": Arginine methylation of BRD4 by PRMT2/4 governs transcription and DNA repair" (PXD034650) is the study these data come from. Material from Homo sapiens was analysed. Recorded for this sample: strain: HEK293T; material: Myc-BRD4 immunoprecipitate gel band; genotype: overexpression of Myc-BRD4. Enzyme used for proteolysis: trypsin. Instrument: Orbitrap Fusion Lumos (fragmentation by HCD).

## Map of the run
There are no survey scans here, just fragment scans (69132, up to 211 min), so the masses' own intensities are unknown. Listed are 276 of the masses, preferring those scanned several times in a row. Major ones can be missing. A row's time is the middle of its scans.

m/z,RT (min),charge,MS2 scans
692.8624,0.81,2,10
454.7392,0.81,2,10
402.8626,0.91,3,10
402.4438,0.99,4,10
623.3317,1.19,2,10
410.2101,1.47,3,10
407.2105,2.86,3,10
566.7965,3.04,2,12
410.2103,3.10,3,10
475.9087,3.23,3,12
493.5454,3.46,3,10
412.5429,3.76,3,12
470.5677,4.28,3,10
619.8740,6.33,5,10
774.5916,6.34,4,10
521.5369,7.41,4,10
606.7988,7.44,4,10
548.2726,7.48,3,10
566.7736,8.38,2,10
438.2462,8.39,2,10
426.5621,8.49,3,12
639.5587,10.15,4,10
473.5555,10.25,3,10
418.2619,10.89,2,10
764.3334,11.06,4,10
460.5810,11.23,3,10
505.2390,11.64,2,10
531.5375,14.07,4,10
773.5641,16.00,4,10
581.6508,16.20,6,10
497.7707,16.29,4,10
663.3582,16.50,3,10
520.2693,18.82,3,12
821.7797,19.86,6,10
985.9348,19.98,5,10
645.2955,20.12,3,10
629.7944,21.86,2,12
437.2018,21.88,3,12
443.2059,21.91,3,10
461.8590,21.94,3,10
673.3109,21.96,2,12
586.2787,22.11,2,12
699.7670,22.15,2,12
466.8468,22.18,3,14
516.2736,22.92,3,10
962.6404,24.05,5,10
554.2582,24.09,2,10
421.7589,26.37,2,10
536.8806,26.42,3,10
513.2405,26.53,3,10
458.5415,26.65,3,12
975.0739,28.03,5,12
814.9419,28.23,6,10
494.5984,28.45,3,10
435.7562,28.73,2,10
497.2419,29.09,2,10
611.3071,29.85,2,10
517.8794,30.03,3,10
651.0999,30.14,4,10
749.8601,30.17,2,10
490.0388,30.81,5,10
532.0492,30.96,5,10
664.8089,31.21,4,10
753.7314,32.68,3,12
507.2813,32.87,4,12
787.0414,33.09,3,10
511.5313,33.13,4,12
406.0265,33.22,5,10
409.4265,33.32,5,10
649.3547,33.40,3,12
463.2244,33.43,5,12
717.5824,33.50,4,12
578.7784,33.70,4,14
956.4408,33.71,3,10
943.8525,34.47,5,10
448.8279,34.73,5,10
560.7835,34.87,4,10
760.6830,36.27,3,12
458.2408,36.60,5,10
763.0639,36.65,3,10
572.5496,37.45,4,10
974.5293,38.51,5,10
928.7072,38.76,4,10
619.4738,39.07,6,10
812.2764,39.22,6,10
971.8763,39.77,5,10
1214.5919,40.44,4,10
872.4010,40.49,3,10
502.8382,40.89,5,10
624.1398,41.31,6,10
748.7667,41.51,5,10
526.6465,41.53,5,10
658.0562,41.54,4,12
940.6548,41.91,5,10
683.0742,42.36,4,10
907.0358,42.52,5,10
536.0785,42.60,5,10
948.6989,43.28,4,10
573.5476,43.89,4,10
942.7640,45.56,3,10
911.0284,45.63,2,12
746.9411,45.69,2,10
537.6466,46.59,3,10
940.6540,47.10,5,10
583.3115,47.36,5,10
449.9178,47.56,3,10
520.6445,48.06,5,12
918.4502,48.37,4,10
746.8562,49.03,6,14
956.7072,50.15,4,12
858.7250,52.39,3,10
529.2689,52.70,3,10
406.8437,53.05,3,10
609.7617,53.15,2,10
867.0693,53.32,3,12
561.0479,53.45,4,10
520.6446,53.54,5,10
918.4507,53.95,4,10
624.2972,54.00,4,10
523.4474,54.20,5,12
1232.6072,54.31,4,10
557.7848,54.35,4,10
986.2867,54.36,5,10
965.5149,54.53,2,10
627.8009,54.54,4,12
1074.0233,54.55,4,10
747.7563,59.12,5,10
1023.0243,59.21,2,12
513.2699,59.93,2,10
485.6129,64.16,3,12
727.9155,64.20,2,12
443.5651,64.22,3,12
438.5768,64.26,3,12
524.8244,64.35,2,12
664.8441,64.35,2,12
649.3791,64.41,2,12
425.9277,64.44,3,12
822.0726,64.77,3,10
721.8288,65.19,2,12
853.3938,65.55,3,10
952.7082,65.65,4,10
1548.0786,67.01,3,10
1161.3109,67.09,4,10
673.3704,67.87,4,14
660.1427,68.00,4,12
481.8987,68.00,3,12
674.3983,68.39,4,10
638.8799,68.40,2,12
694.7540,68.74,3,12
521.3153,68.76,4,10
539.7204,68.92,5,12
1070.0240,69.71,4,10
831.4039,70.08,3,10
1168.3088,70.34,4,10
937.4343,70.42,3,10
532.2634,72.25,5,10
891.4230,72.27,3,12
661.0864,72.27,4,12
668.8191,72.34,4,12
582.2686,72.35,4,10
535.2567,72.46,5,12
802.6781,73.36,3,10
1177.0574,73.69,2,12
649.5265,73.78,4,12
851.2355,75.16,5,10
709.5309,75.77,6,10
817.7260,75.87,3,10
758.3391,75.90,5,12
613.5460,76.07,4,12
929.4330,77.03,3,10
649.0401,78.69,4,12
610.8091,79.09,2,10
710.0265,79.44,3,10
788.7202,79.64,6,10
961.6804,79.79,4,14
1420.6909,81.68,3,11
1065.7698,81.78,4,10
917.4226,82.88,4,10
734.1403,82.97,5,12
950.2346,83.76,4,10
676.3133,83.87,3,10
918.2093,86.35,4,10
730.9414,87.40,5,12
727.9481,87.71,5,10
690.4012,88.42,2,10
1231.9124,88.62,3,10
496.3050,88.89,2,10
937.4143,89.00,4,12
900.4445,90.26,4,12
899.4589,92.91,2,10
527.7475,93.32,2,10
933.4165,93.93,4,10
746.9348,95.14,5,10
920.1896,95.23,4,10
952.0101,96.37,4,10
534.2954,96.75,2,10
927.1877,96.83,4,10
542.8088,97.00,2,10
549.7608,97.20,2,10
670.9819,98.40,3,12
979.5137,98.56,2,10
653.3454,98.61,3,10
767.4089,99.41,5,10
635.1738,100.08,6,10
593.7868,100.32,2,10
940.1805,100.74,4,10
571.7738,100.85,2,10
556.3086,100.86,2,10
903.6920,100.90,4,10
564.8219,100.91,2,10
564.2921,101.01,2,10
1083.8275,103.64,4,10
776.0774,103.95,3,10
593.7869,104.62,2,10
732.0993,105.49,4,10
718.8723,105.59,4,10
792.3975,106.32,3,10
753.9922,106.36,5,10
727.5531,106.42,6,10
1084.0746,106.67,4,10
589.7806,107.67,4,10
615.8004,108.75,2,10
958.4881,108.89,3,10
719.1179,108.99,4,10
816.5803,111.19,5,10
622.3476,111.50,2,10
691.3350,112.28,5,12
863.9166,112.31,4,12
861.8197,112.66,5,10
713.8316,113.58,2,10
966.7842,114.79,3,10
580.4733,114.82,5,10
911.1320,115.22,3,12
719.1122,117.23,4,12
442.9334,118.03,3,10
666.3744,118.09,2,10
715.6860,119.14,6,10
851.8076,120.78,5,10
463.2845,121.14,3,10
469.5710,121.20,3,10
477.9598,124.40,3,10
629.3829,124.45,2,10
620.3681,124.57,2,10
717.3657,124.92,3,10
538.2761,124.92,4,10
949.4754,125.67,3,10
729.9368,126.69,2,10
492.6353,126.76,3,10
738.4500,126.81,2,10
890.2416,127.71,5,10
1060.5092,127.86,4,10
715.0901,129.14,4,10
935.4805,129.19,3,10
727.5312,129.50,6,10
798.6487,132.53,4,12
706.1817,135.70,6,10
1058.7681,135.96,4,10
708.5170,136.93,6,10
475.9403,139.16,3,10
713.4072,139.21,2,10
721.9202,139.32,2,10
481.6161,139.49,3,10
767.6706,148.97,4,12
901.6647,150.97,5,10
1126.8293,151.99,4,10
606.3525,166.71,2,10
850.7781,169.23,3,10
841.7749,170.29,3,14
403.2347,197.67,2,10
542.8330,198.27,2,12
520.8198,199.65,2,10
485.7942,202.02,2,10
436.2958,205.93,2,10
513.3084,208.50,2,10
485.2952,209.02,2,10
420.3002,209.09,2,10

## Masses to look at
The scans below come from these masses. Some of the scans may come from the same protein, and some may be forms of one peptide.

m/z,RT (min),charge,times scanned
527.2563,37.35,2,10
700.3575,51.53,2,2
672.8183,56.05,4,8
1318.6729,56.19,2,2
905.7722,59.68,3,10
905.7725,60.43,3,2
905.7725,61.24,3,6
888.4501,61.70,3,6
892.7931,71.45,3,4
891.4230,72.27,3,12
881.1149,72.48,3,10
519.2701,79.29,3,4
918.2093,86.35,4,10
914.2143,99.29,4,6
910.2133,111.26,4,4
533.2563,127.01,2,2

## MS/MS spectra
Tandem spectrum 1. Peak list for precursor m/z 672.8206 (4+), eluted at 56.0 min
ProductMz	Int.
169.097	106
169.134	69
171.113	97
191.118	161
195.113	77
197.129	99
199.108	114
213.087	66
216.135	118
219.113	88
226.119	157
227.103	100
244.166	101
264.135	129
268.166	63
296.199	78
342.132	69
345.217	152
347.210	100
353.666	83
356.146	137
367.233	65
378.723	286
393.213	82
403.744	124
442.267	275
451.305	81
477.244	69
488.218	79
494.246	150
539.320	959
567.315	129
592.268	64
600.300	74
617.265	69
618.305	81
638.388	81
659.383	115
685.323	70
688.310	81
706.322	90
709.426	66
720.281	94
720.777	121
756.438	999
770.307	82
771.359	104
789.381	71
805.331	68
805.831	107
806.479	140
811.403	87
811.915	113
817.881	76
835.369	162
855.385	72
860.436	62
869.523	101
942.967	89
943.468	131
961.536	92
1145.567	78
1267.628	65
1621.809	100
Matched peaks: 345.217 (y3) | 442.267 (y4) | 539.320 (y5) | 638.388 (y6) | 709.426 (y7) | 806.479 (y8) | 403.744 (y8++) | 219.113 (b2) | 347.210 (b3) | 494.246 (b4) | 706.322 (b6) | 353.666 (b6++) | 835.369 (b7) | 720.281 (b12++) | 805.331 (b14++) | 567.315 (y12-NH3++) | 688.310 (b6-H2O) | 191.118 (a2) | 268.166 (PAV internal) | 296.199 (PVV internal) | 342.132 (PDE internal) | 367.233 (PVVA internal) | 393.213 (PPPT internal) | 488.218 (KM[+15.9949]PD internal) | 720.777 (b12++ isotope) | 805.831 (b14++ isotope)
Proposed peptides:
- FAKM[+15.9949]PDEPEEPVVAVSSPAVPPPTK plus an iron(III) ion in place of three protons (+52.911 Da), site not determined, high, 90%
Source protein: Bromodomain-containing protein 4 (BRD4, O60885)

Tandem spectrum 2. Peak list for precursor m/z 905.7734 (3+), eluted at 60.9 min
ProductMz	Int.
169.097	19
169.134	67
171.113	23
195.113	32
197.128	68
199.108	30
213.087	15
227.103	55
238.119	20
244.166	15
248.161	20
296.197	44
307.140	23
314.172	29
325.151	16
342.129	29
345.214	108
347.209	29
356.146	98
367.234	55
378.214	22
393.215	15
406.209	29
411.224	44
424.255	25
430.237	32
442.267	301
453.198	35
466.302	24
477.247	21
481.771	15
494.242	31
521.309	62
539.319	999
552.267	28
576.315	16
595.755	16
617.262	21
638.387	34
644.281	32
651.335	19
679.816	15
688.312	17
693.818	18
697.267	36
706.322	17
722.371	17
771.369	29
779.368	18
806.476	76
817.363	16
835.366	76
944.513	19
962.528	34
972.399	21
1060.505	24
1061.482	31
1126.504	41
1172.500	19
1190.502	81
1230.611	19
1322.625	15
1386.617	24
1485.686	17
Relative to scan 1, the neutral mass is about 27.05 Da heavier. The peaks in common include that scan's b4, b6, b7, y3, y4, y5, y6 and y8.
Matched peaks: 248.161 (y2) | 345.214 (y3) | 442.267 (y4) | 539.319 (y5) | 638.387 (y6) | 806.476 (y8) | 1060.505 (y10) | 1230.611 (y12) | 347.209 (b3) | 494.242 (b4) | 706.322 (b6) | 835.366 (b7) | 1190.502 (b10) | 595.755 (b10++) | 644.281 (b11++) | 1386.617 (b12) | 693.818 (b12++) | 1485.686 (b13) | 424.255 (y4-H2O) | 521.309 (y5-H2O) | 962.528 (y10-H3PO4) | 481.771 (y10-H3PO4++) | 688.312 (b6-H2O) | 771.369 (b7-CH4SO) | 1126.504 (b10-CH4SO) | 1172.500 (b10-H2O) | 1322.625 (b12-CH4SO) | 169.097 (PA internal) | 169.134 (PV-CO internal) | 171.113 (VA internal) | 195.113 (PP internal) | 197.128 (PV internal) | 199.108 (PT internal) | 213.087 (PD internal) | 227.103 (EP internal) | 296.197 (PVV internal) | 342.129 (PDE internal) | 356.146 (EPE internal) | 367.234 (PVVA internal) | 393.215 (PPPT internal) | 453.198 (PEEP internal) | 466.302 (PVVAV internal) | 552.267 (PEEPV internal) | 651.335 (PEEPVV internal) | 697.267 (PDEPEE internal)
Proposed peptides:
- FAKM[+15.9949]PDEPEEPVVAVSS[+79.9663]PAVPPPTK, moderate, 75%
- FAKM[+15.9949]PDEPEEPVVAVS[+79.9663]SPAVPPPTK, very low, 25%
Source protein: Bromodomain-containing protein 4 (BRD4, O60885)

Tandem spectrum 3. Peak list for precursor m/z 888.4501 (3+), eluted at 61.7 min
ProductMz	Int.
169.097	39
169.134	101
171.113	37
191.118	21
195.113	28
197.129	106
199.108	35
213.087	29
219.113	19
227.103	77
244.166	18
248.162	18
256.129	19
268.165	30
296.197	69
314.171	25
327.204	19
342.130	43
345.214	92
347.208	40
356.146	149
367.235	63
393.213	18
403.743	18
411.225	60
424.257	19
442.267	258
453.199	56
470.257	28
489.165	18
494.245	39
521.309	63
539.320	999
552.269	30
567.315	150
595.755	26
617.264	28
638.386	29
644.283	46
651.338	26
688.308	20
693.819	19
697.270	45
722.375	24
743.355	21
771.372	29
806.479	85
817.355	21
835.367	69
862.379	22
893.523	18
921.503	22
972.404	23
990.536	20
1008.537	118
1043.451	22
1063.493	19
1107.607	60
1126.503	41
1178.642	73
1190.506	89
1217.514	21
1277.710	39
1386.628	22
Relative to scan 1, this peptide measures about 24.92 Da lighter. Shared peaks include that scan's b4, b7, y3, y4, y5, y6, y8 and y8++.
Matched peaks: 248.162 (y2) | 345.214 (y3) | 442.267 (y4) | 539.320 (y5) | 638.386 (y6) | 806.479 (y8) | 403.743 (y8++) | 921.503 (y9) | 1008.537 (y10) | 1107.607 (y11) | 1178.642 (y12) | 1277.710 (y13) | 219.113 (b2) | 347.208 (b3) | 494.245 (b4) | 835.367 (b7) | 1190.506 (b10) | 595.755 (b10++) | 644.283 (b11++) | 1386.628 (b12) | 693.819 (b12++) | 743.355 (b13++) | 327.204 (y3-H2O) | 424.257 (y4-H2O) | 521.309 (y5-H2O) | 990.536 (y10-H2O) | 688.308 (b6-H2O) | 771.372 (b7-CH4SO) | 817.355 (b7-H2O) | 1043.451 (b9-H2O) | 1126.503 (b10-CH4SO) | 191.118 (a2) | 169.097 (PA internal) | 169.134 (PV-CO internal) | 171.113 (VA internal) | 195.113 (PP internal) | 197.129 (PV internal) | 199.108 (PT internal) | 213.087 (PD internal) | 227.103 (EP internal) | 268.165 (PAV internal) | 296.197 (PVV internal) | 342.130 (PDE internal) | 356.146 (EPE internal) | 367.235 (PVVA internal) | 393.213 (PPPT internal) | 453.199 (PEEP internal) | 489.165 (M[+15.9949]PDE internal) | 552.269 (PEEPV internal) | 651.338 (PEEPVV internal) | 697.270 (PDEPEE internal)
Proposed peptides:
- FAKM[+15.9949]PDEPEEPVVAVSS[+27.9949]PAVPPPTK, moderate, 65%
- FAKM[+15.9949]PDEPEEPVVAVS[+27.9949]SPAVPPPTK, very low, 20%
Source protein: Bromodomain-containing protein 4 (BRD4, O60885)

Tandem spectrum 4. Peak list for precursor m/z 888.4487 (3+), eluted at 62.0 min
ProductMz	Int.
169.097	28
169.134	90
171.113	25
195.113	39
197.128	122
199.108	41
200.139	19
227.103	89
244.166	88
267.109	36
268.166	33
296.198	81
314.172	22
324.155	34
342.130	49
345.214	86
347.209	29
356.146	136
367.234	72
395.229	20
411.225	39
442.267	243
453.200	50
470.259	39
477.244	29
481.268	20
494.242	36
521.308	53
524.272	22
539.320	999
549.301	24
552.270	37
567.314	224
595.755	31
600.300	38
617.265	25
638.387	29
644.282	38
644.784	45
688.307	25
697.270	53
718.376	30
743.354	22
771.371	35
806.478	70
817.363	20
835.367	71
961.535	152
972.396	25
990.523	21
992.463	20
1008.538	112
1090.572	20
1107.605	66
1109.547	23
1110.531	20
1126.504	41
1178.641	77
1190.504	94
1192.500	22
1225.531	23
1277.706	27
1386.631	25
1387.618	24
Matched peaks: 345.214 (y3) | 442.267 (y4) | 539.320 (y5) | 638.387 (y6) | 806.478 (y8) | 1008.538 (y10) | 1107.605 (y11) | 1178.641 (y12) | 1277.706 (y13) | 347.209 (b3) | 494.242 (b4) | 835.367 (b7) | 1190.504 (b10) | 595.755 (b10++) | 644.282 (b11++) | 1386.631 (b12) | 743.354 (b13++) | 521.308 (y5-H2O) | 395.229 (y8-NH3++) | 990.523 (y10-H2O) | 1090.572 (y11-NH3) | 688.307 (b6-H2O) | 771.371 (b7-CH4SO) | 817.363 (b7-H2O) | 1126.504 (b10-CH4SO) | 169.097 (PA internal) | 169.134 (PV-CO internal) | 171.113 (VA internal) | 195.113 (PP internal) | 197.128 (PV internal) | 199.108 (PT internal) | 200.139 (AK internal) | 227.103 (EP internal) | 268.166 (PAV internal) | 296.198 (PVV internal) | 342.130 (PDE internal) | 356.146 (EPE internal) | 367.234 (PVVA internal) | 453.200 (PEEP internal) | 552.270 (PEEPV internal) | 697.270 (PDEPEE internal) | 644.784 (b11++ isotope)
Proposed peptides:
- FAKM[+15.9949]PDEPEEPVVAVSS[+27.9949]PAVPPPTK, low, 45%
- FAKM[+15.9949]PDEPEEPVVAVS[+27.9949]SPAVPPPTK, low, 45%
Source protein: Bromodomain-containing protein 4 (BRD4, O60885)

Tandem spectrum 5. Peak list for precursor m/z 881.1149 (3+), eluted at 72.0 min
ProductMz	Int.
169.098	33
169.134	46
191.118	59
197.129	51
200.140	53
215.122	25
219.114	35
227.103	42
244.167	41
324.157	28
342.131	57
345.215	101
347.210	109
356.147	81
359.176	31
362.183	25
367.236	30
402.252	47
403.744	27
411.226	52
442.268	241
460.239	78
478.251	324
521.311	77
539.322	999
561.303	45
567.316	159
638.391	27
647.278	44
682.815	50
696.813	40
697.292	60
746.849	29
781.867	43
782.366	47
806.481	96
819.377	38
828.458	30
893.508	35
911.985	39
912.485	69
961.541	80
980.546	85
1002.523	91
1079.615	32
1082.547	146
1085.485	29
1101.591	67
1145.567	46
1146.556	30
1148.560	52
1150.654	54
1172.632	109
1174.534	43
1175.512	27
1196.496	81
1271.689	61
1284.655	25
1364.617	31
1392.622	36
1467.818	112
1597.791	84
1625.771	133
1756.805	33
Compared with scan 1, the neutral mass is about 46.93 Da lighter. Recurring here: scan 1's b2, b3, y3, y4, y5, y6, y8 and y8++. Shifted by that mass, divided by the ion's charge: scan 1's b12++ to 696.813, b14++ to 781.867.
Matched peaks: 345.215 (y3) | 442.268 (y4) | 539.322 (y5) | 638.391 (y6) | 806.481 (y8) | 403.744 (y8++) | 893.508 (y9) | 980.546 (y10) | 1079.615 (y11) | 1150.654 (y12) | 911.985 (y18++) | 1082.547 (y21++) | 219.114 (b2) | 347.210 (b3) | 478.251 (b4) | 819.377 (b7) | 1196.496 (b10) | 647.278 (b11++) | 1392.622 (b12) | 696.813 (b12++) | 781.867 (b14++) | 521.311 (y5-H2O) | 567.316 (y12-NH3++) | 460.239 (b4-H2O) | 191.118 (a2) | 1364.617 (a12) | 169.098 (PA internal) | 169.134 (PV-CO internal) | 197.129 (PV internal) | 200.140 (AK internal) | 227.103 (EP internal) | 342.131 (PDE internal) | 356.147 (EPE internal) | 367.236 (PVVA internal) | 782.366 (b14++ isotope) | 912.485 (y18++ isotope)
Proposed peptides:
- FAKMPDEPEEPVVAVSSPAVPPPTK, carrying a sodium ion in place of a proton (+21.982 Da) at an undetermined site, high, 90%
Source protein: Bromodomain-containing protein 4 (BRD4, O60885)

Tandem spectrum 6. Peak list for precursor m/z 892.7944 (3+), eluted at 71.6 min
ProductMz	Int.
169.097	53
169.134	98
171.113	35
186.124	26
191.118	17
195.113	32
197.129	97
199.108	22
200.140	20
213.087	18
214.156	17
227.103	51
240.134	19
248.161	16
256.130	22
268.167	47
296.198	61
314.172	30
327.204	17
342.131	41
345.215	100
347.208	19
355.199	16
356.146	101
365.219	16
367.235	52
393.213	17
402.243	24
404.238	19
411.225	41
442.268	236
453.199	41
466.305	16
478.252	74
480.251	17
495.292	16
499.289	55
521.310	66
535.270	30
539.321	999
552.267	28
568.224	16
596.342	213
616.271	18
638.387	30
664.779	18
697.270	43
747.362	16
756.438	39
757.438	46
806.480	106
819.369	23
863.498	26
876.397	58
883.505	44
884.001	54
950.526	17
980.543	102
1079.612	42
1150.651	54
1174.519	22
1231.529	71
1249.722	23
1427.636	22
Matched peaks: 248.161 (y2) | 345.215 (y3) | 442.268 (y4) | 539.321 (y5) | 638.387 (y6) | 806.480 (y8) | 980.543 (y10) | 1079.612 (y11) | 1150.651 (y12) | 1249.722 (y13) | 347.208 (b3) | 478.252 (b4) | 876.397 (b7) | 1231.529 (b10) | 616.271 (b10++) | 327.204 (y3-H2O) | 521.310 (y5-H2O) | 191.118 (a2) | 169.097 (PA internal) | 169.134 (PV-CO internal) | 171.113 (VA internal) | 195.113 (PP internal) | 197.129 (PV internal) | 199.108 (PT internal) | 200.140 (AK internal) | 227.103 (EP internal) | 256.130 (SPA internal) | 268.167 (PAV internal) | 296.198 (PVV internal) | 355.199 (SPAV internal) | 356.146 (EPE internal) | 365.219 (PAVP internal) | 367.235 (PVVA internal) | 393.213 (PPPT internal) | 453.199 (PEEP internal) | 466.305 (PVVAV internal) | 552.267 (PEEPV internal)
Proposed peptides:
- FAKMPD[+57.0215]EPEEPVVAVSSPAVPPPTK, very low, 25%
- [+57.0215]-FAKMPDEPEEPVVAVSSPAVPPPTK, very low, 20%
- FAKM[+57.0215]PDEPEEPVVAVSSPAVPPPTK, very low, 10%
- FAK[+57.0215]MPDEPEEPVVAVSSPAVPPPTK, very low, 5%
Source protein: Bromodomain-containing protein 4 (BRD4, O60885), if the peptide is right

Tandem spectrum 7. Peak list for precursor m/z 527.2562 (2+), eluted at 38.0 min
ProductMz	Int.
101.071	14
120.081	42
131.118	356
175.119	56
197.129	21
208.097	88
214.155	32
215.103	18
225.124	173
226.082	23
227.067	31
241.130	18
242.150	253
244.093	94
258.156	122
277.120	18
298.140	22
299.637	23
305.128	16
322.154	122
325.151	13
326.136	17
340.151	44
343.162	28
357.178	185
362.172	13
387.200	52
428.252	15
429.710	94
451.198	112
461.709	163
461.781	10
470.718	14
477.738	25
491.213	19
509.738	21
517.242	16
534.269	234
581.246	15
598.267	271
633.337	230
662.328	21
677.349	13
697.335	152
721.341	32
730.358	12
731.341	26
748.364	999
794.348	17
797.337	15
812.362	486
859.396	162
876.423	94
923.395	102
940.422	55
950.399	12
Matched peaks: 175.119 (y1) | 322.154 (y2) | 451.198 (y3) | 598.267 (y4) | 299.637 (y4++) | 697.335 (y5) | 812.362 (y6) | 940.422 (y7) | 470.718 (y7++) | 242.150 (b2) | 357.178 (b3) | 258.156 (y2-CH4SO) | 305.128 (y2-NH3) | 387.200 (y3-CH4SO) | 534.269 (y4-CH4SO) | 581.246 (y4-NH3) | 633.337 (y5-CH4SO) | 748.364 (y6-CH4SO) | 794.348 (y6-H2O) | 876.423 (y7-CH4SO) | 923.395 (y7-NH3) | 461.709 (y7-H2O++) | 225.124 (b2-NH3) | 340.151 (b3-NH3) | 214.155 (a2) | 215.103 (DV internal) | 244.093 (QD internal) | 277.120 (FE internal) | 343.162 (QDV internal) | 362.172 (DVF internal) | 491.213 (DVFE internal) | 101.071 (imm Q) | 120.081 (imm F)
Proposed peptides:
- LQDVFEM[+15.9949]R, very high, 99%
Source protein: Bromodomain-containing protein 4 (BRD4, O60885) (or a close relative)

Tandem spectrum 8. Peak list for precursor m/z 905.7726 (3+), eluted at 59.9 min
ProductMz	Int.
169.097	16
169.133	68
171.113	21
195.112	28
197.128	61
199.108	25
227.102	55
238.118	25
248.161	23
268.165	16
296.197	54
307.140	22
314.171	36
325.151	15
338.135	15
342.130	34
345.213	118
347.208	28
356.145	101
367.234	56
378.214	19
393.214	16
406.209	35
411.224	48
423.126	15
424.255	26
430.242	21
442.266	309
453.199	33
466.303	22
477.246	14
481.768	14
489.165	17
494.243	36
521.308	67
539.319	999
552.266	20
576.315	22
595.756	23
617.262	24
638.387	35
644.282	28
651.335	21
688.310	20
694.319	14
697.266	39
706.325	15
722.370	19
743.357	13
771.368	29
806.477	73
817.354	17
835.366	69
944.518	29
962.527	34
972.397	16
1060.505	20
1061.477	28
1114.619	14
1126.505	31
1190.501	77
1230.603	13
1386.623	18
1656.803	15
Compared with scan 1, the neutral mass is about 27.04 Da heavier. Shared peaks include scan 1's b4, b6, b7, y3, y4, y5, y6 and y8.
Matched peaks: 248.161 (y2) | 345.213 (y3) | 442.266 (y4) | 539.319 (y5) | 638.387 (y6) | 806.477 (y8) | 1060.505 (y10) | 1230.603 (y12) | 347.208 (b3) | 494.243 (b4) | 706.325 (b6) | 835.366 (b7) | 1190.501 (b10) | 595.756 (b10++) | 644.282 (b11++) | 1386.623 (b12) | 743.357 (b13++) | 424.255 (y4-H2O) | 521.308 (y5-H2O) | 962.527 (y10-H3PO4) | 481.768 (y10-H3PO4++) | 430.242 (b4-CH4SO) | 688.310 (b6-H2O) | 771.368 (b7-CH4SO) | 817.354 (b7-H2O) | 1126.505 (b10-CH4SO) | 169.097 (PA internal) | 169.133 (PV-CO internal) | 171.113 (VA internal) | 195.112 (PP internal) | 197.128 (PV internal) | 199.108 (PT internal) | 227.102 (EP internal) | 268.165 (PAV internal) | 296.197 (PVV internal) | 338.135 (EPE-H2O internal) | 342.130 (PDE internal) | 356.145 (EPE internal) | 367.234 (PVVA internal) | 393.214 (PPPT internal) | 423.126 (SS[+79.9663]PA internal) | 453.199 (PEEP internal) | 466.303 (PVVAV internal) | 489.165 (M[+15.9949]PDE internal) | 552.266 (PEEPV internal) | 651.335 (PEEPVV internal) | 697.266 (PDEPEE internal)
Proposed peptides:
- FAKM[+15.9949]PDEPEEPVVAVSS[+79.9663]PAVPPPTK, moderate, 75%
- FAKM[+15.9949]PDEPEEPVVAVS[+79.9663]SPAVPPPTK, very low, 20%
Source protein: Bromodomain-containing protein 4 (BRD4, O60885)

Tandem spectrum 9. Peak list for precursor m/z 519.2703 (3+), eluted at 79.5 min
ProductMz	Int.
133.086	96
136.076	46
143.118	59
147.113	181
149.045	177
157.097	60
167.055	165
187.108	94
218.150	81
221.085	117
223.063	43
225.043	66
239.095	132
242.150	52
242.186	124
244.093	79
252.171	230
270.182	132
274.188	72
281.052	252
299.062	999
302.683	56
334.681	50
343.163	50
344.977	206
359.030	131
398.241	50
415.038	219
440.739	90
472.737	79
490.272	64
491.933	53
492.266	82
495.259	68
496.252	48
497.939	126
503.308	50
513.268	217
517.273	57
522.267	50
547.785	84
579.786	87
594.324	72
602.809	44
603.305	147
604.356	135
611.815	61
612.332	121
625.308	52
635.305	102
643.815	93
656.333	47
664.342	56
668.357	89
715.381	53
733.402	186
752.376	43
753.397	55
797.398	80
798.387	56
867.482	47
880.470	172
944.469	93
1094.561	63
Matched peaks: 147.113 (y1) | 218.150 (y2) | 668.357 (y5) | 334.681 (y5++) | 797.398 (y6) | 944.469 (y7) | 472.737 (y7++) | 522.267 (y8++) | 579.786 (y9++) | 643.815 (y10++) | 157.097 (b1) | 270.182 (b2) | 398.241 (b3) | 513.268 (b4) | 612.332 (b5) | 503.308 (y4-H2O) | 604.356 (y5-CH4SO) | 302.683 (y5-CH4SO++) | 733.402 (y6-CH4SO) | 880.470 (y7-CH4SO) | 440.739 (y7-CH4SO++) | 490.272 (y8-CH4SO++) | 1094.561 (y9-CH4SO) | 547.785 (y9-CH4SO++) | 611.815 (y10-CH4SO++) | 635.305 (y10-NH3++) | 252.171 (b2-H2O) | 495.259 (b4-H2O) | 594.324 (b5-H2O) | 242.186 (a2) | 497.939 (parent-CH4SO+++) | 343.163 (QDV internal)
Proposed peptides:
- [+27.9949]-KLQDVFEM[+15.9949]RFAK, high, 90%
Source protein: Bromodomain-containing protein 4 (BRD4, O60885) (or a close relative)

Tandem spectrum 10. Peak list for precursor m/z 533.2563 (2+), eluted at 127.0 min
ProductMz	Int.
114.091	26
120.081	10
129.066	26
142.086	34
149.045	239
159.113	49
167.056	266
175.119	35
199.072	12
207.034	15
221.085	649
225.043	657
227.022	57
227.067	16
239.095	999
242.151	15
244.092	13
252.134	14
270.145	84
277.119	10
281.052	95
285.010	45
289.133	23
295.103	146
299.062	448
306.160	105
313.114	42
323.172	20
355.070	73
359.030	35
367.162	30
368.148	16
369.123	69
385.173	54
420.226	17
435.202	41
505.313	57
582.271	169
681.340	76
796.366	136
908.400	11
Matched peaks: 175.119 (y1) | 306.160 (y2) | 435.202 (y3) | 582.271 (y4) | 681.340 (y5) | 796.366 (y6) | 142.086 (b1) | 270.145 (b2) | 385.173 (b3) | 289.133 (y2-NH3) | 252.134 (b2-H2O) | 367.162 (b3-H2O) | 368.148 (b3-NH3) | 114.091 (a1) | 242.151 (a2) | 120.081 (imm F)
Proposed peptides:
- [+27.9949]-LQDVFEMR, high, 90%
Source protein: Bromodomain-containing protein 4 (BRD4, O60885) (or a close relative)

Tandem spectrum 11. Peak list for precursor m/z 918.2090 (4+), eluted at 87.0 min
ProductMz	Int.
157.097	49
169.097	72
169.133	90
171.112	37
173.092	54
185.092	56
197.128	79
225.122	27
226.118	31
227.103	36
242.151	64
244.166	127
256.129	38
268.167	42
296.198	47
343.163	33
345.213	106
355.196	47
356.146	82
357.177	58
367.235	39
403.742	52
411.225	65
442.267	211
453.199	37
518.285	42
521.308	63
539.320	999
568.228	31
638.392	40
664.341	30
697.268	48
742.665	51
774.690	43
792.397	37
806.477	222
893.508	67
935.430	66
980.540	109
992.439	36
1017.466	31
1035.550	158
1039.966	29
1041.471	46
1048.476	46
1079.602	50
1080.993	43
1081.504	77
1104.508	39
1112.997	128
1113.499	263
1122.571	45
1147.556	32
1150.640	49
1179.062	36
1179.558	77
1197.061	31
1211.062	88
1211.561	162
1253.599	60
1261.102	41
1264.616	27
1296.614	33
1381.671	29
Against scan 1, this peptide measures about 981.55 Da heavier. Shared peaks include that scan's y3, y4, y5, y6, y8 and y8++. Shifted by that mass, divided by the ion's charge: that scan's b12++ to 1211.062 (b20++ here).
Matched peaks: 345.213 (y3) | 442.267 (y4) | 539.320 (y5) | 638.392 (y6) | 806.477 (y8) | 403.742 (y8++) | 893.508 (y9) | 980.540 (y10) | 1079.602 (y11) | 1150.640 (y12) | 242.151 (b2) | 357.177 (b3) | 1253.599 (b10) | 935.430 (b15++) | 1048.476 (b17++) | 1112.997 (b18++) | 774.690 (b19+++) | 1211.062 (b20++) | 521.308 (y5-H2O) | 225.122 (b2-NH3) | 1039.966 (b17-NH3++) | 157.097 (SP-CO internal) | 169.097 (PA internal) | 169.133 (PV-CO internal) | 171.112 (VA internal) | 185.092 (SP internal) | 197.128 (PV internal) | 227.103 (EP internal) | 256.129 (SPA internal) | 268.167 (PAV internal) | 296.198 (PVV internal) | 343.163 (QDV internal) | 355.196 (SPAV internal) | 356.146 (EPE internal) | 367.235 (PVVA internal) | 453.199 (PEEP internal) | 568.228 (PDEPE internal) | 697.268 (PDEPEE internal) | 1113.499 (b18++ isotope) | 1211.561 (b20++ isotope)
Proposed peptides:
- LQDVFEM[+15.9949]RFAKM[+15.9949]PDEPEEPVVAVSSPAVPPPTK, very high, 99%
Source protein: Bromodomain-containing protein 4 (BRD4, O60885)

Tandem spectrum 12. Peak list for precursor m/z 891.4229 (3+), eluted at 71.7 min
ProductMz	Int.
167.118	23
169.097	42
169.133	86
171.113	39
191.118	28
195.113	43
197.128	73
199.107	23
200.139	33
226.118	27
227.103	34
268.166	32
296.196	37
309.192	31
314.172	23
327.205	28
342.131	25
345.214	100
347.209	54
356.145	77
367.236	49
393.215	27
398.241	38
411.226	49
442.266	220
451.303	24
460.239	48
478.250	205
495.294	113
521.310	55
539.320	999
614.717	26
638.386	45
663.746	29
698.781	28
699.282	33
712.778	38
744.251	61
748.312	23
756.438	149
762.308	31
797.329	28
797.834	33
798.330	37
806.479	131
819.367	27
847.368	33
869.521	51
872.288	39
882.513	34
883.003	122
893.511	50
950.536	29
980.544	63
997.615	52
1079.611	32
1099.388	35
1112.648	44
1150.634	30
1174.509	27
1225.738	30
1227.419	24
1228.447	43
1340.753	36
Relative to scan 1, this peptide measures about 16.01 Da lighter. The peaks in common include that scan's b3, y3, y4, y5, y6 and y8. Moved by the same mass, divided by the ion's charge: scan 1's b4 to 478.250, b7 to 819.367, b14++ to 797.329.
Matched peaks: 345.214 (y3) | 442.266 (y4) | 539.320 (y5) | 638.386 (y6) | 806.479 (y8) | 893.511 (y9) | 980.544 (y10) | 1079.611 (y11) | 347.209 (b3) | 478.250 (b4) | 819.367 (b7) | 1227.419 (b10) | 797.329 (b14++) | 327.205 (y3-H2O) | 521.310 (y5-H2O) | 460.239 (b4-H2O) | 191.118 (a2) | 167.118 (PP-CO internal) | 169.097 (PA internal) | 169.133 (PV-CO internal) | 171.113 (VA internal) | 195.113 (PP internal) | 197.128 (PV internal) | 199.107 (PT internal) | 200.139 (AK internal) | 227.103 (EP internal) | 268.166 (PAV internal) | 296.196 (PVV internal) | 342.131 (PDE internal) | 356.145 (EPE internal) | 367.236 (PVVA internal) | 393.215 (PPPT internal) | 797.834 (b14++ isotope) | 798.330 (b14++ 2nd isotope)
Proposed peptides:
- FAKMPDEPEEPVVAVSSPAVPPPTK, carrying an iron(III) ion in place of three protons (+52.911 Da) at an undetermined site, high, 90%
Source protein: Bromodomain-containing protein 4 (BRD4, O60885)

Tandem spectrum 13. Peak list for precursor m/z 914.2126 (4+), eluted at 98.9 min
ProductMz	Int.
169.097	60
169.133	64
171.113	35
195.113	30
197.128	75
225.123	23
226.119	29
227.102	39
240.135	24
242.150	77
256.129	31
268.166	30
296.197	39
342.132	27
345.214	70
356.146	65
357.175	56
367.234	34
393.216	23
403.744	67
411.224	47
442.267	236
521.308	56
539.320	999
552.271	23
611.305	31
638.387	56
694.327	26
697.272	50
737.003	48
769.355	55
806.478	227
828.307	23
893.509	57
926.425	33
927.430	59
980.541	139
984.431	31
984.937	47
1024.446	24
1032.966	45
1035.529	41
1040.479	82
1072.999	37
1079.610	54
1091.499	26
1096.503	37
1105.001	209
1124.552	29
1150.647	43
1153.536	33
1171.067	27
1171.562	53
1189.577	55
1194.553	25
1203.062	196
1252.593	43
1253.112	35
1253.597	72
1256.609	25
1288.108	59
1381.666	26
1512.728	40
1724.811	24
Relative to scan 11, this peptide measures about 15.99 Da lighter. Recurring here: that scan's y5, y6, y8, y8++, y9, y10, y11 and y12. Moved by the same mass, divided by the ion's charge: scan 11's b15++ to 927.430, b17++ to 1040.479, b18++ to 1105.001, b19+++ to 769.355, b20++ to 1203.062.
Matched peaks: 345.214 (y3) | 442.267 (y4) | 539.320 (y5) | 638.387 (y6) | 806.478 (y8) | 403.744 (y8++) | 893.509 (y9) | 980.541 (y10) | 1079.610 (y11) | 1150.647 (y12) | 242.150 (b2) | 357.175 (b3) | 1253.597 (b10) | 1512.728 (b12) | 1724.811 (b14) | 927.430 (b15++) | 1040.479 (b17++) | 1105.001 (b18++) | 737.003 (b18+++) | 1153.536 (b19++) | 769.355 (b19+++) | 1203.062 (b20++) | 1252.593 (b21++) | 1288.108 (b22++) | 521.308 (y5-H2O) | 225.123 (b2-NH3) | 1194.553 (b20-NH3++) | 169.097 (PA internal) | 169.133 (PV-CO internal) | 171.113 (VA internal) | 195.113 (PP internal) | 197.128 (PV internal) | 227.102 (EP internal) | 256.129 (SPA internal) | 268.166 (PAV internal) | 296.197 (PVV internal) | 342.132 (PDE internal) | 356.146 (EPE internal) | 367.234 (PVVA internal) | 393.216 (PPPT internal) | 697.272 (PDEPEE internal)
Proposed peptides:
- LQDVFEM[+15.9949]RFAKMPDEPEEPVVAVSSPAVPPPTK, high, 90%
- LQDVFEMRFAKM[+15.9949]PDEPEEPVVAVSSPAVPPPTK, very low, 5%
Source protein: Bromodomain-containing protein 4 (BRD4, O60885)

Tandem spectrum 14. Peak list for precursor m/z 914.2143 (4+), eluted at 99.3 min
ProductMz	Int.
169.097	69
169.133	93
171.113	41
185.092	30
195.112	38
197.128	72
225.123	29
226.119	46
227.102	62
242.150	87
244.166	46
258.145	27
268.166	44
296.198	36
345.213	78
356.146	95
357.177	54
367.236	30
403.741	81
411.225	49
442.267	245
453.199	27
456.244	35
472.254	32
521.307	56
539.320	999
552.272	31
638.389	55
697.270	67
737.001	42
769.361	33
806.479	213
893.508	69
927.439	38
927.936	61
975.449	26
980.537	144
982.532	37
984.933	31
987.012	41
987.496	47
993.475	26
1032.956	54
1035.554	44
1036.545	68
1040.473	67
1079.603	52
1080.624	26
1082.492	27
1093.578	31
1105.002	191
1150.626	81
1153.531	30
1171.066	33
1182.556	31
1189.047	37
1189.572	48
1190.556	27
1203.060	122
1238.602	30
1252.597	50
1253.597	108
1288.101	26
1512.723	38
Same precursor as scan 13 and at about the same time. The peaks in common include scan 13's y5, y6, y8, y8++, y9, y10, y11 and y12.
Matched peaks: 345.213 (y3) | 442.267 (y4) | 539.320 (y5) | 638.389 (y6) | 806.479 (y8) | 403.741 (y8++) | 893.508 (y9) | 980.537 (y10) | 1079.603 (y11) | 1150.626 (y12) | 242.150 (b2) | 357.177 (b3) | 456.244 (b4) | 1182.556 (b9) | 1253.597 (b10) | 1512.723 (b12) | 927.439 (b15++) | 1040.473 (b17++) | 1105.002 (b18++) | 737.001 (b18+++) | 1153.531 (b19++) | 769.361 (b19+++) | 1203.060 (b20++) | 1252.597 (b21++) | 1288.101 (b22++) | 521.307 (y5-H2O) | 225.123 (b2-NH3) | 169.097 (PA internal) | 169.133 (PV-CO internal) | 171.113 (VA internal) | 185.092 (SP internal) | 195.112 (PP internal) | 197.128 (PV internal) | 227.102 (EP internal) | 258.145 (AVS internal) | 268.166 (PAV internal) | 296.198 (PVV internal) | 356.146 (EPE internal) | 367.236 (PVVA internal) | 453.199 (PEEP internal) | 697.270 (PDEPEE internal) | 927.936 (b15++ isotope)
Proposed peptides:
- LQDVFEM[+15.9949]RFAKMPDEPEEPVVAVSSPAVPPPTK, high, 95%
Source protein: Bromodomain-containing protein 4 (BRD4, O60885)

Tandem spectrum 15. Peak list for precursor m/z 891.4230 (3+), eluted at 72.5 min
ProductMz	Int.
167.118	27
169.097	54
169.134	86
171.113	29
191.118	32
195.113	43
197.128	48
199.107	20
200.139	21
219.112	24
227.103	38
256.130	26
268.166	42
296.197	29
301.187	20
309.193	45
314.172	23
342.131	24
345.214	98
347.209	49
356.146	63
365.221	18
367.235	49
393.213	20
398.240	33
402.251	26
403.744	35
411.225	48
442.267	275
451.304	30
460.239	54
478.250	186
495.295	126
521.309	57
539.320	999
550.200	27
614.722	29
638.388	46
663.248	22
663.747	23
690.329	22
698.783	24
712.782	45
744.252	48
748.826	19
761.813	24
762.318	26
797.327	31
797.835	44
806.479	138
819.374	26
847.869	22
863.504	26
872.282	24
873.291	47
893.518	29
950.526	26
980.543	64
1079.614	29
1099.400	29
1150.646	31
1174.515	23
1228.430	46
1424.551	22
The same precursor as scan 12. A modification may sit on another residue here, which would move the fragments between the two sites. The peaks in common include that scan's y3, y4, y5, y6, y8, y9, y10 and y11.
Matched peaks: 345.214 (y3) | 442.267 (y4) | 539.320 (y5) | 638.388 (y6) | 806.479 (y8) | 403.744 (y8++) | 893.518 (y9) | 980.543 (y10) | 1079.614 (y11) | 1150.646 (y12) | 219.112 (b2) | 347.209 (b3) | 478.250 (b4) | 690.329 (b6) | 819.374 (b7) | 761.813 (b13++) | 797.327 (b14++) | 521.309 (y5-H2O) | 460.239 (b4-H2O) | 191.118 (a2) | 167.118 (PP-CO internal) | 169.097 (PA internal) | 169.134 (PV-CO internal) | 171.113 (VA internal) | 195.113 (PP internal) | 197.128 (PV internal) | 199.107 (PT internal) | 200.139 (AK internal) | 227.103 (EP internal) | 256.130 (SPA internal) | 268.166 (PAV internal) | 296.197 (PVV internal) | 342.131 (PDE internal) | 365.221 (PAVP internal) | 367.235 (PVVA internal) | 393.213 (PPPT internal) | 762.318 (b13++ isotope) | 797.835 (b14++ isotope)
Proposed peptides:
- FAKMPDEPEEPVVAVSSPAVPPPTK with an iron(III) ion in place of three protons (+52.911 Da) (unlocalised), high, 90%
Source protein: Bromodomain-containing protein 4 (BRD4, O60885)

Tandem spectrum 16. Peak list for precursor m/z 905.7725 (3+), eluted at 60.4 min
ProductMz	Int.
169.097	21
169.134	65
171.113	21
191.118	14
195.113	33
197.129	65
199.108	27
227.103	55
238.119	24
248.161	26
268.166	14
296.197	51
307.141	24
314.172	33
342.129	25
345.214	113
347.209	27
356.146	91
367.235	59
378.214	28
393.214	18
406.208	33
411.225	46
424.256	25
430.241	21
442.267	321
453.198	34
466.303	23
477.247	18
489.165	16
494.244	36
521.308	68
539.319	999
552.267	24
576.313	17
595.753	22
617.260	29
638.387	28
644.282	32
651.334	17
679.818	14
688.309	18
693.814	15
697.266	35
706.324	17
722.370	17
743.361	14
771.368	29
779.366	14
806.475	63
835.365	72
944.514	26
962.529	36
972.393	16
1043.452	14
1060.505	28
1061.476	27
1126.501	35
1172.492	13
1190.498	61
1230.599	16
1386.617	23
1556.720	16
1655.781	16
Relative to scan 1, the neutral mass is about 27.04 Da heavier. Shared peaks include that scan's b4, b6, b7, y3, y4, y5, y6 and y8.
Matched peaks: 248.161 (y2) | 345.214 (y3) | 442.267 (y4) | 539.319 (y5) | 638.387 (y6) | 806.475 (y8) | 1060.505 (y10) | 1230.599 (y12) | 347.209 (b3) | 494.244 (b4) | 706.324 (b6) | 835.365 (b7) | 1190.498 (b10) | 595.753 (b10++) | 644.282 (b11++) | 1386.617 (b12) | 693.814 (b12++) | 743.361 (b13++) | 1556.720 (b14) | 1655.781 (b15) | 424.256 (y4-H2O) | 521.308 (y5-H2O) | 962.529 (y10-H3PO4) | 688.309 (b6-H2O) | 771.368 (b7-CH4SO) | 1043.452 (b9-H2O) | 1126.501 (b10-CH4SO) | 1172.492 (b10-H2O) | 191.118 (a2) | 169.097 (PA internal) | 169.134 (PV-CO internal) | 171.113 (VA internal) | 195.113 (PP internal) | 197.129 (PV internal) | 199.108 (PT internal) | 227.103 (EP internal) | 268.166 (PAV internal) | 296.197 (PVV internal) | 342.129 (PDE internal) | 356.146 (EPE internal) | 367.235 (PVVA internal) | 393.214 (PPPT internal) | 453.198 (PEEP internal) | 466.303 (PVVAV internal) | 489.165 (M[+15.9949]PDE internal) | 552.267 (PEEPV internal) | 651.334 (PEEPVV internal) | 697.266 (PDEPEE internal)
Proposed peptides:
- FAKM[+15.9949]PDEPEEPVVAVSS[+79.9663]PAVPPPTK, moderate, 75%
- FAKM[+15.9949]PDEPEEPVVAVS[+79.9663]SPAVPPPTK, very low, 25%
Source protein: Bromodomain-containing protein 4 (BRD4, O60885)

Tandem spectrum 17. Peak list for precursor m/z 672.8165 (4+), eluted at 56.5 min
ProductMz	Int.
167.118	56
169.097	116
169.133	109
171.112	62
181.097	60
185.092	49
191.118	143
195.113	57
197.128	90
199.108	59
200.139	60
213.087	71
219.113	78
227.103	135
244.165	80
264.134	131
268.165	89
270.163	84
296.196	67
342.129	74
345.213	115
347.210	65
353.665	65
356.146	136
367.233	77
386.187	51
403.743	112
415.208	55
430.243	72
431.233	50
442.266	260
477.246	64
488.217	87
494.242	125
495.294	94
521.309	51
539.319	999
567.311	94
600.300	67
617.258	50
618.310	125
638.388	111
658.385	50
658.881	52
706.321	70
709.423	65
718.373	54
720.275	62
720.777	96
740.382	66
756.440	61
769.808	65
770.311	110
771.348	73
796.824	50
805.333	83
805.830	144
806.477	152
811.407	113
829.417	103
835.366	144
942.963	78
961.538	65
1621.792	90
The same precursor as scan 1. The peaks in common include that scan's b14++, y3, y4, y5, y6, y7, y8 and y8++.
Matched peaks: 345.213 (y3) | 442.266 (y4) | 539.319 (y5) | 270.163 (y5++) | 638.388 (y6) | 709.423 (y7) | 806.477 (y8) | 403.743 (y8++) | 219.113 (b2) | 347.210 (b3) | 494.242 (b4) | 706.321 (b6) | 353.665 (b6++) | 835.366 (b7) | 720.275 (b12++) | 769.808 (b13++) | 805.333 (b14++) | 521.309 (y5-H2O) | 567.311 (y12-NH3++) | 430.243 (b4-CH4SO) | 191.118 (a2) | 167.118 (PP-CO internal) | 169.097 (PA internal) | 169.133 (PV-CO internal) | 171.112 (VA internal) | 181.097 (PT-H2O internal) | 185.092 (SP internal) | 195.113 (PP internal) | 197.128 (PV internal) | 199.108 (PT internal) | 200.139 (AK internal) | 213.087 (PD internal) | 227.103 (EP internal) | 268.165 (PAV internal) | 296.196 (PVV internal) | 342.129 (PDE internal) | 367.233 (PVVA internal) | 488.217 (KM[+15.9949]PD internal) | 720.777 (b12++ isotope) | 770.311 (b13++ isotope) | 805.830 (b14++ isotope)
Proposed peptides:
- FAKM[+15.9949]PDEPEEPVVAVSSPAVPPPTK with an iron(III) ion in place of three protons (+52.911 Da) (unlocalised), high, 90%
Source protein: Bromodomain-containing protein 4 (BRD4, O60885)

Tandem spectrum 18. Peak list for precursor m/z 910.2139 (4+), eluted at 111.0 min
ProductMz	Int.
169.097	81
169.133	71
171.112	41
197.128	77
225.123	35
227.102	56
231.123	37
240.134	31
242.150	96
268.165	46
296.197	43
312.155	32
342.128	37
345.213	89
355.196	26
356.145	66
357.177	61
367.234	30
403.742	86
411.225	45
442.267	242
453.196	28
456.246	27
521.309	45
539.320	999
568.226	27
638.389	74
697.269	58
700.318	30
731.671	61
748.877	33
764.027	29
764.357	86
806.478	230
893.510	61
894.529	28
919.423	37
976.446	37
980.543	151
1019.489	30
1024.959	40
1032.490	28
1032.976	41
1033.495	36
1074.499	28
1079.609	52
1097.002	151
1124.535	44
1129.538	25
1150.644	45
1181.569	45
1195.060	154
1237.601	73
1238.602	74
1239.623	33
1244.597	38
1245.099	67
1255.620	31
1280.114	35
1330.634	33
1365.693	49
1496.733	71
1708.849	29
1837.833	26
Relative to scan 13, the neutral mass is about 15.99 Da lighter. Recurring here: that scan's y5, y6, y8, y8++, y9, y10, y11 and y12. Shifted by that mass, divided by the ion's charge: that scan's b10 to 1237.601, b12 to 1496.733, b15++ to 919.423, b17++ to 1032.490, b18++ to 1097.002.
Matched peaks: 345.213 (y3) | 442.267 (y4) | 539.320 (y5) | 638.389 (y6) | 806.478 (y8) | 403.742 (y8++) | 893.510 (y9) | 980.543 (y10) | 1079.609 (y11) | 1150.644 (y12) | 242.150 (b2) | 357.177 (b3) | 456.246 (b4) | 1019.489 (b8) | 1237.601 (b10) | 1365.693 (b11) | 1496.733 (b12) | 748.877 (b12++) | 919.423 (b15++) | 1032.490 (b17++) | 1097.002 (b18++) | 731.671 (b18+++) | 764.027 (b19+++) | 1195.060 (b20++) | 1244.597 (b21++) | 1280.114 (b22++) | 521.309 (y5-H2O) | 225.123 (b2-NH3) | 169.097 (PA internal) | 169.133 (PV-CO internal) | 171.112 (VA internal) | 197.128 (PV internal) | 227.102 (EP internal) | 268.165 (PAV internal) | 296.197 (PVV internal) | 342.128 (PDE internal) | 355.196 (SPAV internal) | 356.145 (EPE internal) | 367.234 (PVVA internal) | 453.196 (PEEP internal) | 568.226 (PDEPE internal) | 697.269 (PDEPEE internal) | 1238.602 (b10 isotope) | 1245.099 (b21++ isotope)
Proposed peptides:
- LQDVFEMRFAKMPDEPEEPVVAVSSPAVPPPTK, very high, 99%
Source protein: Bromodomain-containing protein 4 (BRD4, O60885)

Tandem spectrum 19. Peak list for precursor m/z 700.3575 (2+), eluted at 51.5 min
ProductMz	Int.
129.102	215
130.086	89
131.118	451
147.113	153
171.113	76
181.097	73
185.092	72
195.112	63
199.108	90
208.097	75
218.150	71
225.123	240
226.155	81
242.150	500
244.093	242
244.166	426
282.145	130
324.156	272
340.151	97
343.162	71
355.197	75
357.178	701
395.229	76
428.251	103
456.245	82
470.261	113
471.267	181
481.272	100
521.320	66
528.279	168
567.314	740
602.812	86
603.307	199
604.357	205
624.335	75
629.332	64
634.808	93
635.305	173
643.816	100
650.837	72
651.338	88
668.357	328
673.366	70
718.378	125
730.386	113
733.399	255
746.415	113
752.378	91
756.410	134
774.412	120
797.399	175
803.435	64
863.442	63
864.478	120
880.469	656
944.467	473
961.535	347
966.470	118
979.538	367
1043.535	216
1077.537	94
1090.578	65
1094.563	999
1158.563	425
Against scan 7, this peptide measures about 346.20 Da heavier. Recurring here: that scan's b2 and b3. Shifted by that mass: scan 7's y1 to 521.320 (y4 here), y2 to 668.357 (y5 here), y3 to 797.399 (y6 here), y4 to 944.467 (y7 here), y5 to 1043.535 (y8 here).
Matched peaks: 147.113 (y1) | 218.150 (y2) | 521.320 (y4) | 668.357 (y5) | 797.399 (y6) | 944.467 (y7) | 1043.535 (y8) | 1158.563 (y9) | 643.816 (y10++) | 242.150 (b2) | 357.178 (b3) | 456.245 (b4) | 129.102 (y1-H2O) | 130.086 (y1-NH3) | 604.357 (y5-CH4SO) | 733.399 (y6-CH4SO) | 880.469 (y7-CH4SO) | 979.538 (y8-CH4SO) | 1094.563 (y9-CH4SO) | 634.808 (y10-H2O++) | 635.305 (y10-NH3++) | 225.123 (b2-NH3) | 340.151 (b3-NH3) | 428.251 (a4) | 343.162 (QDV internal)
Proposed peptides:
- LQDVFEM[+15.9949]RFAK, very high, 99%
Source protein: Bromodomain-containing protein 4 (BRD4, O60885) (or a close relative)

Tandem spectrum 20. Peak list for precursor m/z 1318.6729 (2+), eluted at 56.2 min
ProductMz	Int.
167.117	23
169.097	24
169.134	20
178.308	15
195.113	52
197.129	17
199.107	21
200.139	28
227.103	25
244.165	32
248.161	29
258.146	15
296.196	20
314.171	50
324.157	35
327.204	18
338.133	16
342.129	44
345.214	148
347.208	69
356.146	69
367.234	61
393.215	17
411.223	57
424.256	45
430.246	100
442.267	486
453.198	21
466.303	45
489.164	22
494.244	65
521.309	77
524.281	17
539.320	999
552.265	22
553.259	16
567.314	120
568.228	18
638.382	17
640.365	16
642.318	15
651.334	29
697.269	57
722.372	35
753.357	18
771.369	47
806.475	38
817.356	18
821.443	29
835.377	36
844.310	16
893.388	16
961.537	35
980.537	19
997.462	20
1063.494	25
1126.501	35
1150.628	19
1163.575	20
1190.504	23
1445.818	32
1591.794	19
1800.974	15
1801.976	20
Matched peaks: 248.161 (y2) | 345.214 (y3) | 442.267 (y4) | 539.320 (y5) | 638.382 (y6) | 806.475 (y8) | 980.537 (y10) | 1800.974 (y18) | 347.208 (b3) | 494.244 (b4) | 1190.504 (b10) | 327.204 (y3-H2O) | 424.256 (y4-H2O) | 521.309 (y5-H2O) | 567.314 (y12-NH3++) | 430.246 (b4-CH4SO) | 771.369 (b7-CH4SO) | 817.356 (b7-H2O) | 997.462 (b9-CH4SO) | 1126.501 (b10-CH4SO) | 1591.794 (b15-CH4SO) | 167.117 (PP-CO internal) | 169.097 (PA internal) | 169.134 (PV-CO internal) | 195.113 (PP internal) | 197.129 (PV internal) | 199.107 (PT internal) | 200.139 (AK internal) | 227.103 (EP internal) | 258.146 (AVS internal) | 296.196 (PVV internal) | 338.133 (EPE-H2O internal) | 342.129 (PDE internal) | 356.146 (EPE internal) | 367.234 (PVVA internal) | 393.215 (PPPT internal) | 453.198 (PEEP internal) | 466.303 (PVVAV internal) | 489.164 (M[+15.9949]PDE internal) | 552.265 (PEEPV internal) | 568.228 (PDEPE internal) | 651.334 (PEEPVV internal) | 697.269 (PDEPEE internal) | 1801.976 (y18 isotope)
Proposed peptides:
- FAKM[+15.9949]PDEPEEPVVAVSSPAVPPPTK at M+1, very high, 99%
Source protein: Bromodomain-containing protein 4 (BRD4, O60885)

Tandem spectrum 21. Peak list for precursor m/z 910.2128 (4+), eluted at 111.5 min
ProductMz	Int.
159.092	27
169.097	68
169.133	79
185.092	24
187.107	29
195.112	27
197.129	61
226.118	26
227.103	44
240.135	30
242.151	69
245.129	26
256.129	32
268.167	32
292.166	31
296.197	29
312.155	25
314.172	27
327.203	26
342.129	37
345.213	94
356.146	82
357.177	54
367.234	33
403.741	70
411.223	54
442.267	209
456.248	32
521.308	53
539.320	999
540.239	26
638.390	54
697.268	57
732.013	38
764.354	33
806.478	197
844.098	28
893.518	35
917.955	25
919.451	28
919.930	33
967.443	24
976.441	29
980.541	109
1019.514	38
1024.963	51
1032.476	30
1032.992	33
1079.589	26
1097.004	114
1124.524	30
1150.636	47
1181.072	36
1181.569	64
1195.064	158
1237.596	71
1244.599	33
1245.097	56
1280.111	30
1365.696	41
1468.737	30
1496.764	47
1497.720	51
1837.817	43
The same precursor as scan 18 and at about the same time. Shared peaks include scan 18's y4, y5, y6, y8, y8++, y9, y10 and y12.
Matched peaks: 345.213 (y3) | 442.267 (y4) | 539.320 (y5) | 638.390 (y6) | 806.478 (y8) | 403.741 (y8++) | 893.518 (y9) | 980.541 (y10) | 1150.636 (y12) | 242.151 (b2) | 357.177 (b3) | 456.248 (b4) | 1019.514 (b8) | 1237.596 (b10) | 1365.696 (b11) | 1496.764 (b12) | 919.451 (b15++) | 1032.476 (b17++) | 1097.004 (b18++) | 1195.064 (b20++) | 1244.599 (b21++) | 1280.111 (b22++) | 327.203 (y3-H2O) | 521.308 (y5-H2O) | 1468.737 (a12) | 169.097 (PA internal) | 169.133 (PV-CO internal) | 185.092 (SP internal) | 187.107 (VS internal) | 195.112 (PP internal) | 197.129 (PV internal) | 227.103 (EP internal) | 256.129 (SPA internal) | 268.167 (PAV internal) | 292.166 (PPP internal) | 296.197 (PVV internal) | 342.129 (PDE internal) | 356.146 (EPE internal) | 367.234 (PVVA internal) | 697.268 (PDEPEE internal) | 1245.097 (b21++ isotope)
Proposed peptides:
- LQDVFEMRFAKMPDEPEEPVVAVSSPAVPPPTK, very high, 99%
Source protein: Bromodomain-containing protein 4 (BRD4, O60885)

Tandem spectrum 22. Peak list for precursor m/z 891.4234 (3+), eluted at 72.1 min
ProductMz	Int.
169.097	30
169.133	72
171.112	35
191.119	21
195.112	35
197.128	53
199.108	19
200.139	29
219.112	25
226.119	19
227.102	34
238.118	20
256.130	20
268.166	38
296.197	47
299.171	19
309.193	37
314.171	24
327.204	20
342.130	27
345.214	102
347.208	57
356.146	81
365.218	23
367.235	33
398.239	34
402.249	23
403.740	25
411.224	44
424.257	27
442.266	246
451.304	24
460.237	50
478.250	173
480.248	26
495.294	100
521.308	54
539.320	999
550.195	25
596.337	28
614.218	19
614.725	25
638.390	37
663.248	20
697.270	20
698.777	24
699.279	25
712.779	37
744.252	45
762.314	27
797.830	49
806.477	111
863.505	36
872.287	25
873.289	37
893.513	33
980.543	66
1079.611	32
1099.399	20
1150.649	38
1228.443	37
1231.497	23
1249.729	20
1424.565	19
The same precursor as scan 15 and at about the same time. A modification may sit on another residue here, which would move the fragments between the two sites. The peaks in common include scan 15's y5, y6, y8, y8++, y9, y10, y11 and y12.
Matched peaks: 345.214 (y3) | 442.266 (y4) | 539.320 (y5) | 638.390 (y6) | 806.477 (y8) | 403.740 (y8++) | 893.513 (y9) | 980.543 (y10) | 1079.611 (y11) | 1150.649 (y12) | 219.112 (b2) | 347.208 (b3) | 478.250 (b4) | 872.287 (b7) | 614.218 (b10++) | 327.204 (y3-H2O) | 424.257 (y4-H2O) | 521.308 (y5-H2O) | 460.237 (b4-H2O) | 191.119 (a2) | 169.097 (PA internal) | 169.133 (PV-CO internal) | 171.112 (VA internal) | 195.112 (PP internal) | 197.128 (PV internal) | 199.108 (PT internal) | 200.139 (AK internal) | 227.102 (PE internal) | 238.118 (SPA-H2O internal) | 256.130 (SPA internal) | 268.166 (PAV internal) | 296.197 (PVV internal) | 356.146 (PEE internal) | 365.218 (PAVP internal) | 367.235 (PVVA internal) | 614.725 (b10++ isotope)
Proposed peptides:
- FAKMPDEPEEPVVAVSSPAVPPPTK, carrying an iron(III) ion in place of three protons (+52.911 Da) at an undetermined site, high, 90%
Source protein: Bromodomain-containing protein 4 (BRD4, O60885)

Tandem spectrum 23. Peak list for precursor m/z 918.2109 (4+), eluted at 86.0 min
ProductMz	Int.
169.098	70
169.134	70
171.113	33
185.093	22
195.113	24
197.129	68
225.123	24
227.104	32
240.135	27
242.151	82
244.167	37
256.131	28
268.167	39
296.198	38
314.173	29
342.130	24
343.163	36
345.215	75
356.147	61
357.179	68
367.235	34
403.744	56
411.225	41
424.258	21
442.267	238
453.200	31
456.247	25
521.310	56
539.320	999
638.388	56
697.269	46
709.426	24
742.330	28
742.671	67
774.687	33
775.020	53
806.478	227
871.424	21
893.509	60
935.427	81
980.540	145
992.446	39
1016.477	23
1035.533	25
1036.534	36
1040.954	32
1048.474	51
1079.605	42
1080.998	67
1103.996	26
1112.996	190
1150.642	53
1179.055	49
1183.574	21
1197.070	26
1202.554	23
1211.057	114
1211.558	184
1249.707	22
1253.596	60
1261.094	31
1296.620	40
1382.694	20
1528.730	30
The same precursor as scan 11. Shared peaks include scan 11's y5, y6, y8, y8++, y9, y10, y11 and y12.
Matched peaks: 345.215 (y3) | 442.267 (y4) | 539.320 (y5) | 638.388 (y6) | 709.426 (y7) | 806.478 (y8) | 403.744 (y8++) | 893.509 (y9) | 980.540 (y10) | 1079.605 (y11) | 1150.642 (y12) | 1249.707 (y13) | 242.151 (b2) | 357.179 (b3) | 456.247 (b4) | 1253.596 (b10) | 1528.730 (b12) | 935.427 (b15++) | 1048.474 (b17++) | 1112.996 (b18++) | 742.330 (b18+++) | 774.687 (b19+++) | 1211.057 (b20++) | 424.258 (y4-H2O) | 521.310 (y5-H2O) | 225.123 (b2-NH3) | 1103.996 (b18-H2O++) | 1202.554 (b20-NH3++) | 169.098 (PA internal) | 169.134 (PV-CO internal) | 171.113 (VA internal) | 185.093 (SP internal) | 195.113 (PP internal) | 197.129 (PV internal) | 227.104 (EP internal) | 256.131 (SPA internal) | 268.167 (PAV internal) | 296.198 (PVV internal) | 342.130 (PDE internal) | 343.163 (QDV internal) | 356.147 (EPE internal) | 367.235 (PVVA internal) | 453.200 (PEEP internal) | 697.269 (PDEPEE internal) | 742.671 (b18+++ isotope) | 775.020 (b19+++ isotope) | 1211.558 (b20++ isotope)
Proposed peptides:
- LQDVFEM[+15.9949]RFAKM[+15.9949]PDEPEEPVVAVSSPAVPPPTK, very high, 99%
Source protein: Bromodomain-containing protein 4 (BRD4, O60885)

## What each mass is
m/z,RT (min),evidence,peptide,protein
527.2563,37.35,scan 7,LQDVFEM[+15.9949]R,BRD4 (or a close relative)
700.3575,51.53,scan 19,LQDVFEM[+15.9949]RFAK,BRD4 (or a close relative)
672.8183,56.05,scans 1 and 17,"FAKM[+15.9949]PDEPEEPVVAVSSPAVPPPTK and an iron(III) ion in place of three protons (+52.911 Da), position not fixed by the fragments",BRD4
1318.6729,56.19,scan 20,FAKM[+15.9949]PDEPEEPVVAVSSPAVPPPTK at M+1,BRD4
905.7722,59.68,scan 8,FAKM[+15.9949]PDEPEEPVVAVSS[+79.9663]PAVPPPTK (site uncertain),BRD4
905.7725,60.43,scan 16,FAKM[+15.9949]PDEPEEPVVAVSS[+79.9663]PAVPPPTK (site uncertain),BRD4
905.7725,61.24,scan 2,FAKM[+15.9949]PDEPEEPVVAVSS[+79.9663]PAVPPPTK (site uncertain),BRD4
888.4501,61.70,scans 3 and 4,FAKM[+15.9949]PDEPEEPVVAVSS[+27.9949]PAVPPPTK (site uncertain),BRD4
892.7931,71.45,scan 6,FAKMPD[+57.0215]EPEEPVVAVSSPAVPPPTK (only a guess),"BRD4, if the peptide is right"
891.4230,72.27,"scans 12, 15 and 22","FAKMPDEPEEPVVAVSSPAVPPPTK and an iron(III) ion in place of three protons (+52.911 Da), position not fixed by the fragments",BRD4
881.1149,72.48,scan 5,"FAKMPDEPEEPVVAVSSPAVPPPTK and a sodium ion in place of a proton (+21.982 Da), position not fixed by the fragments",BRD4
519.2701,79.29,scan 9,[+27.9949]-KLQDVFEM[+15.9949]RFAK,BRD4 (or a close relative)
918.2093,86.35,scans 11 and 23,LQDVFEM[+15.9949]RFAKM[+15.9949]PDEPEEPVVAVSSPAVPPPTK,BRD4
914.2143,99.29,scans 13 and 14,LQDVFEM[+15.9949]RFAKMPDEPEEPVVAVSSPAVPPPTK,BRD4
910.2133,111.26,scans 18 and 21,LQDVFEMRFAKMPDEPEEPVVAVSSPAVPPPTK,BRD4
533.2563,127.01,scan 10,[+27.9949]-LQDVFEMR,BRD4 (or a close relative)

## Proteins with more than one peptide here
- Scans 1, 2, 3, 4, 5, 7, 8, 9, 10, 11, 12, 13, 14, 15, 16, 17, 18, 19, 20, 21, 22 and 23: 5 peptides of Bromodomain-containing protein 4 (BRD4, O60885). These scans cover residues 445-478 of its 1362 residues. 3 of the peptides could also come from a close relative. Scan 6 may belong here too.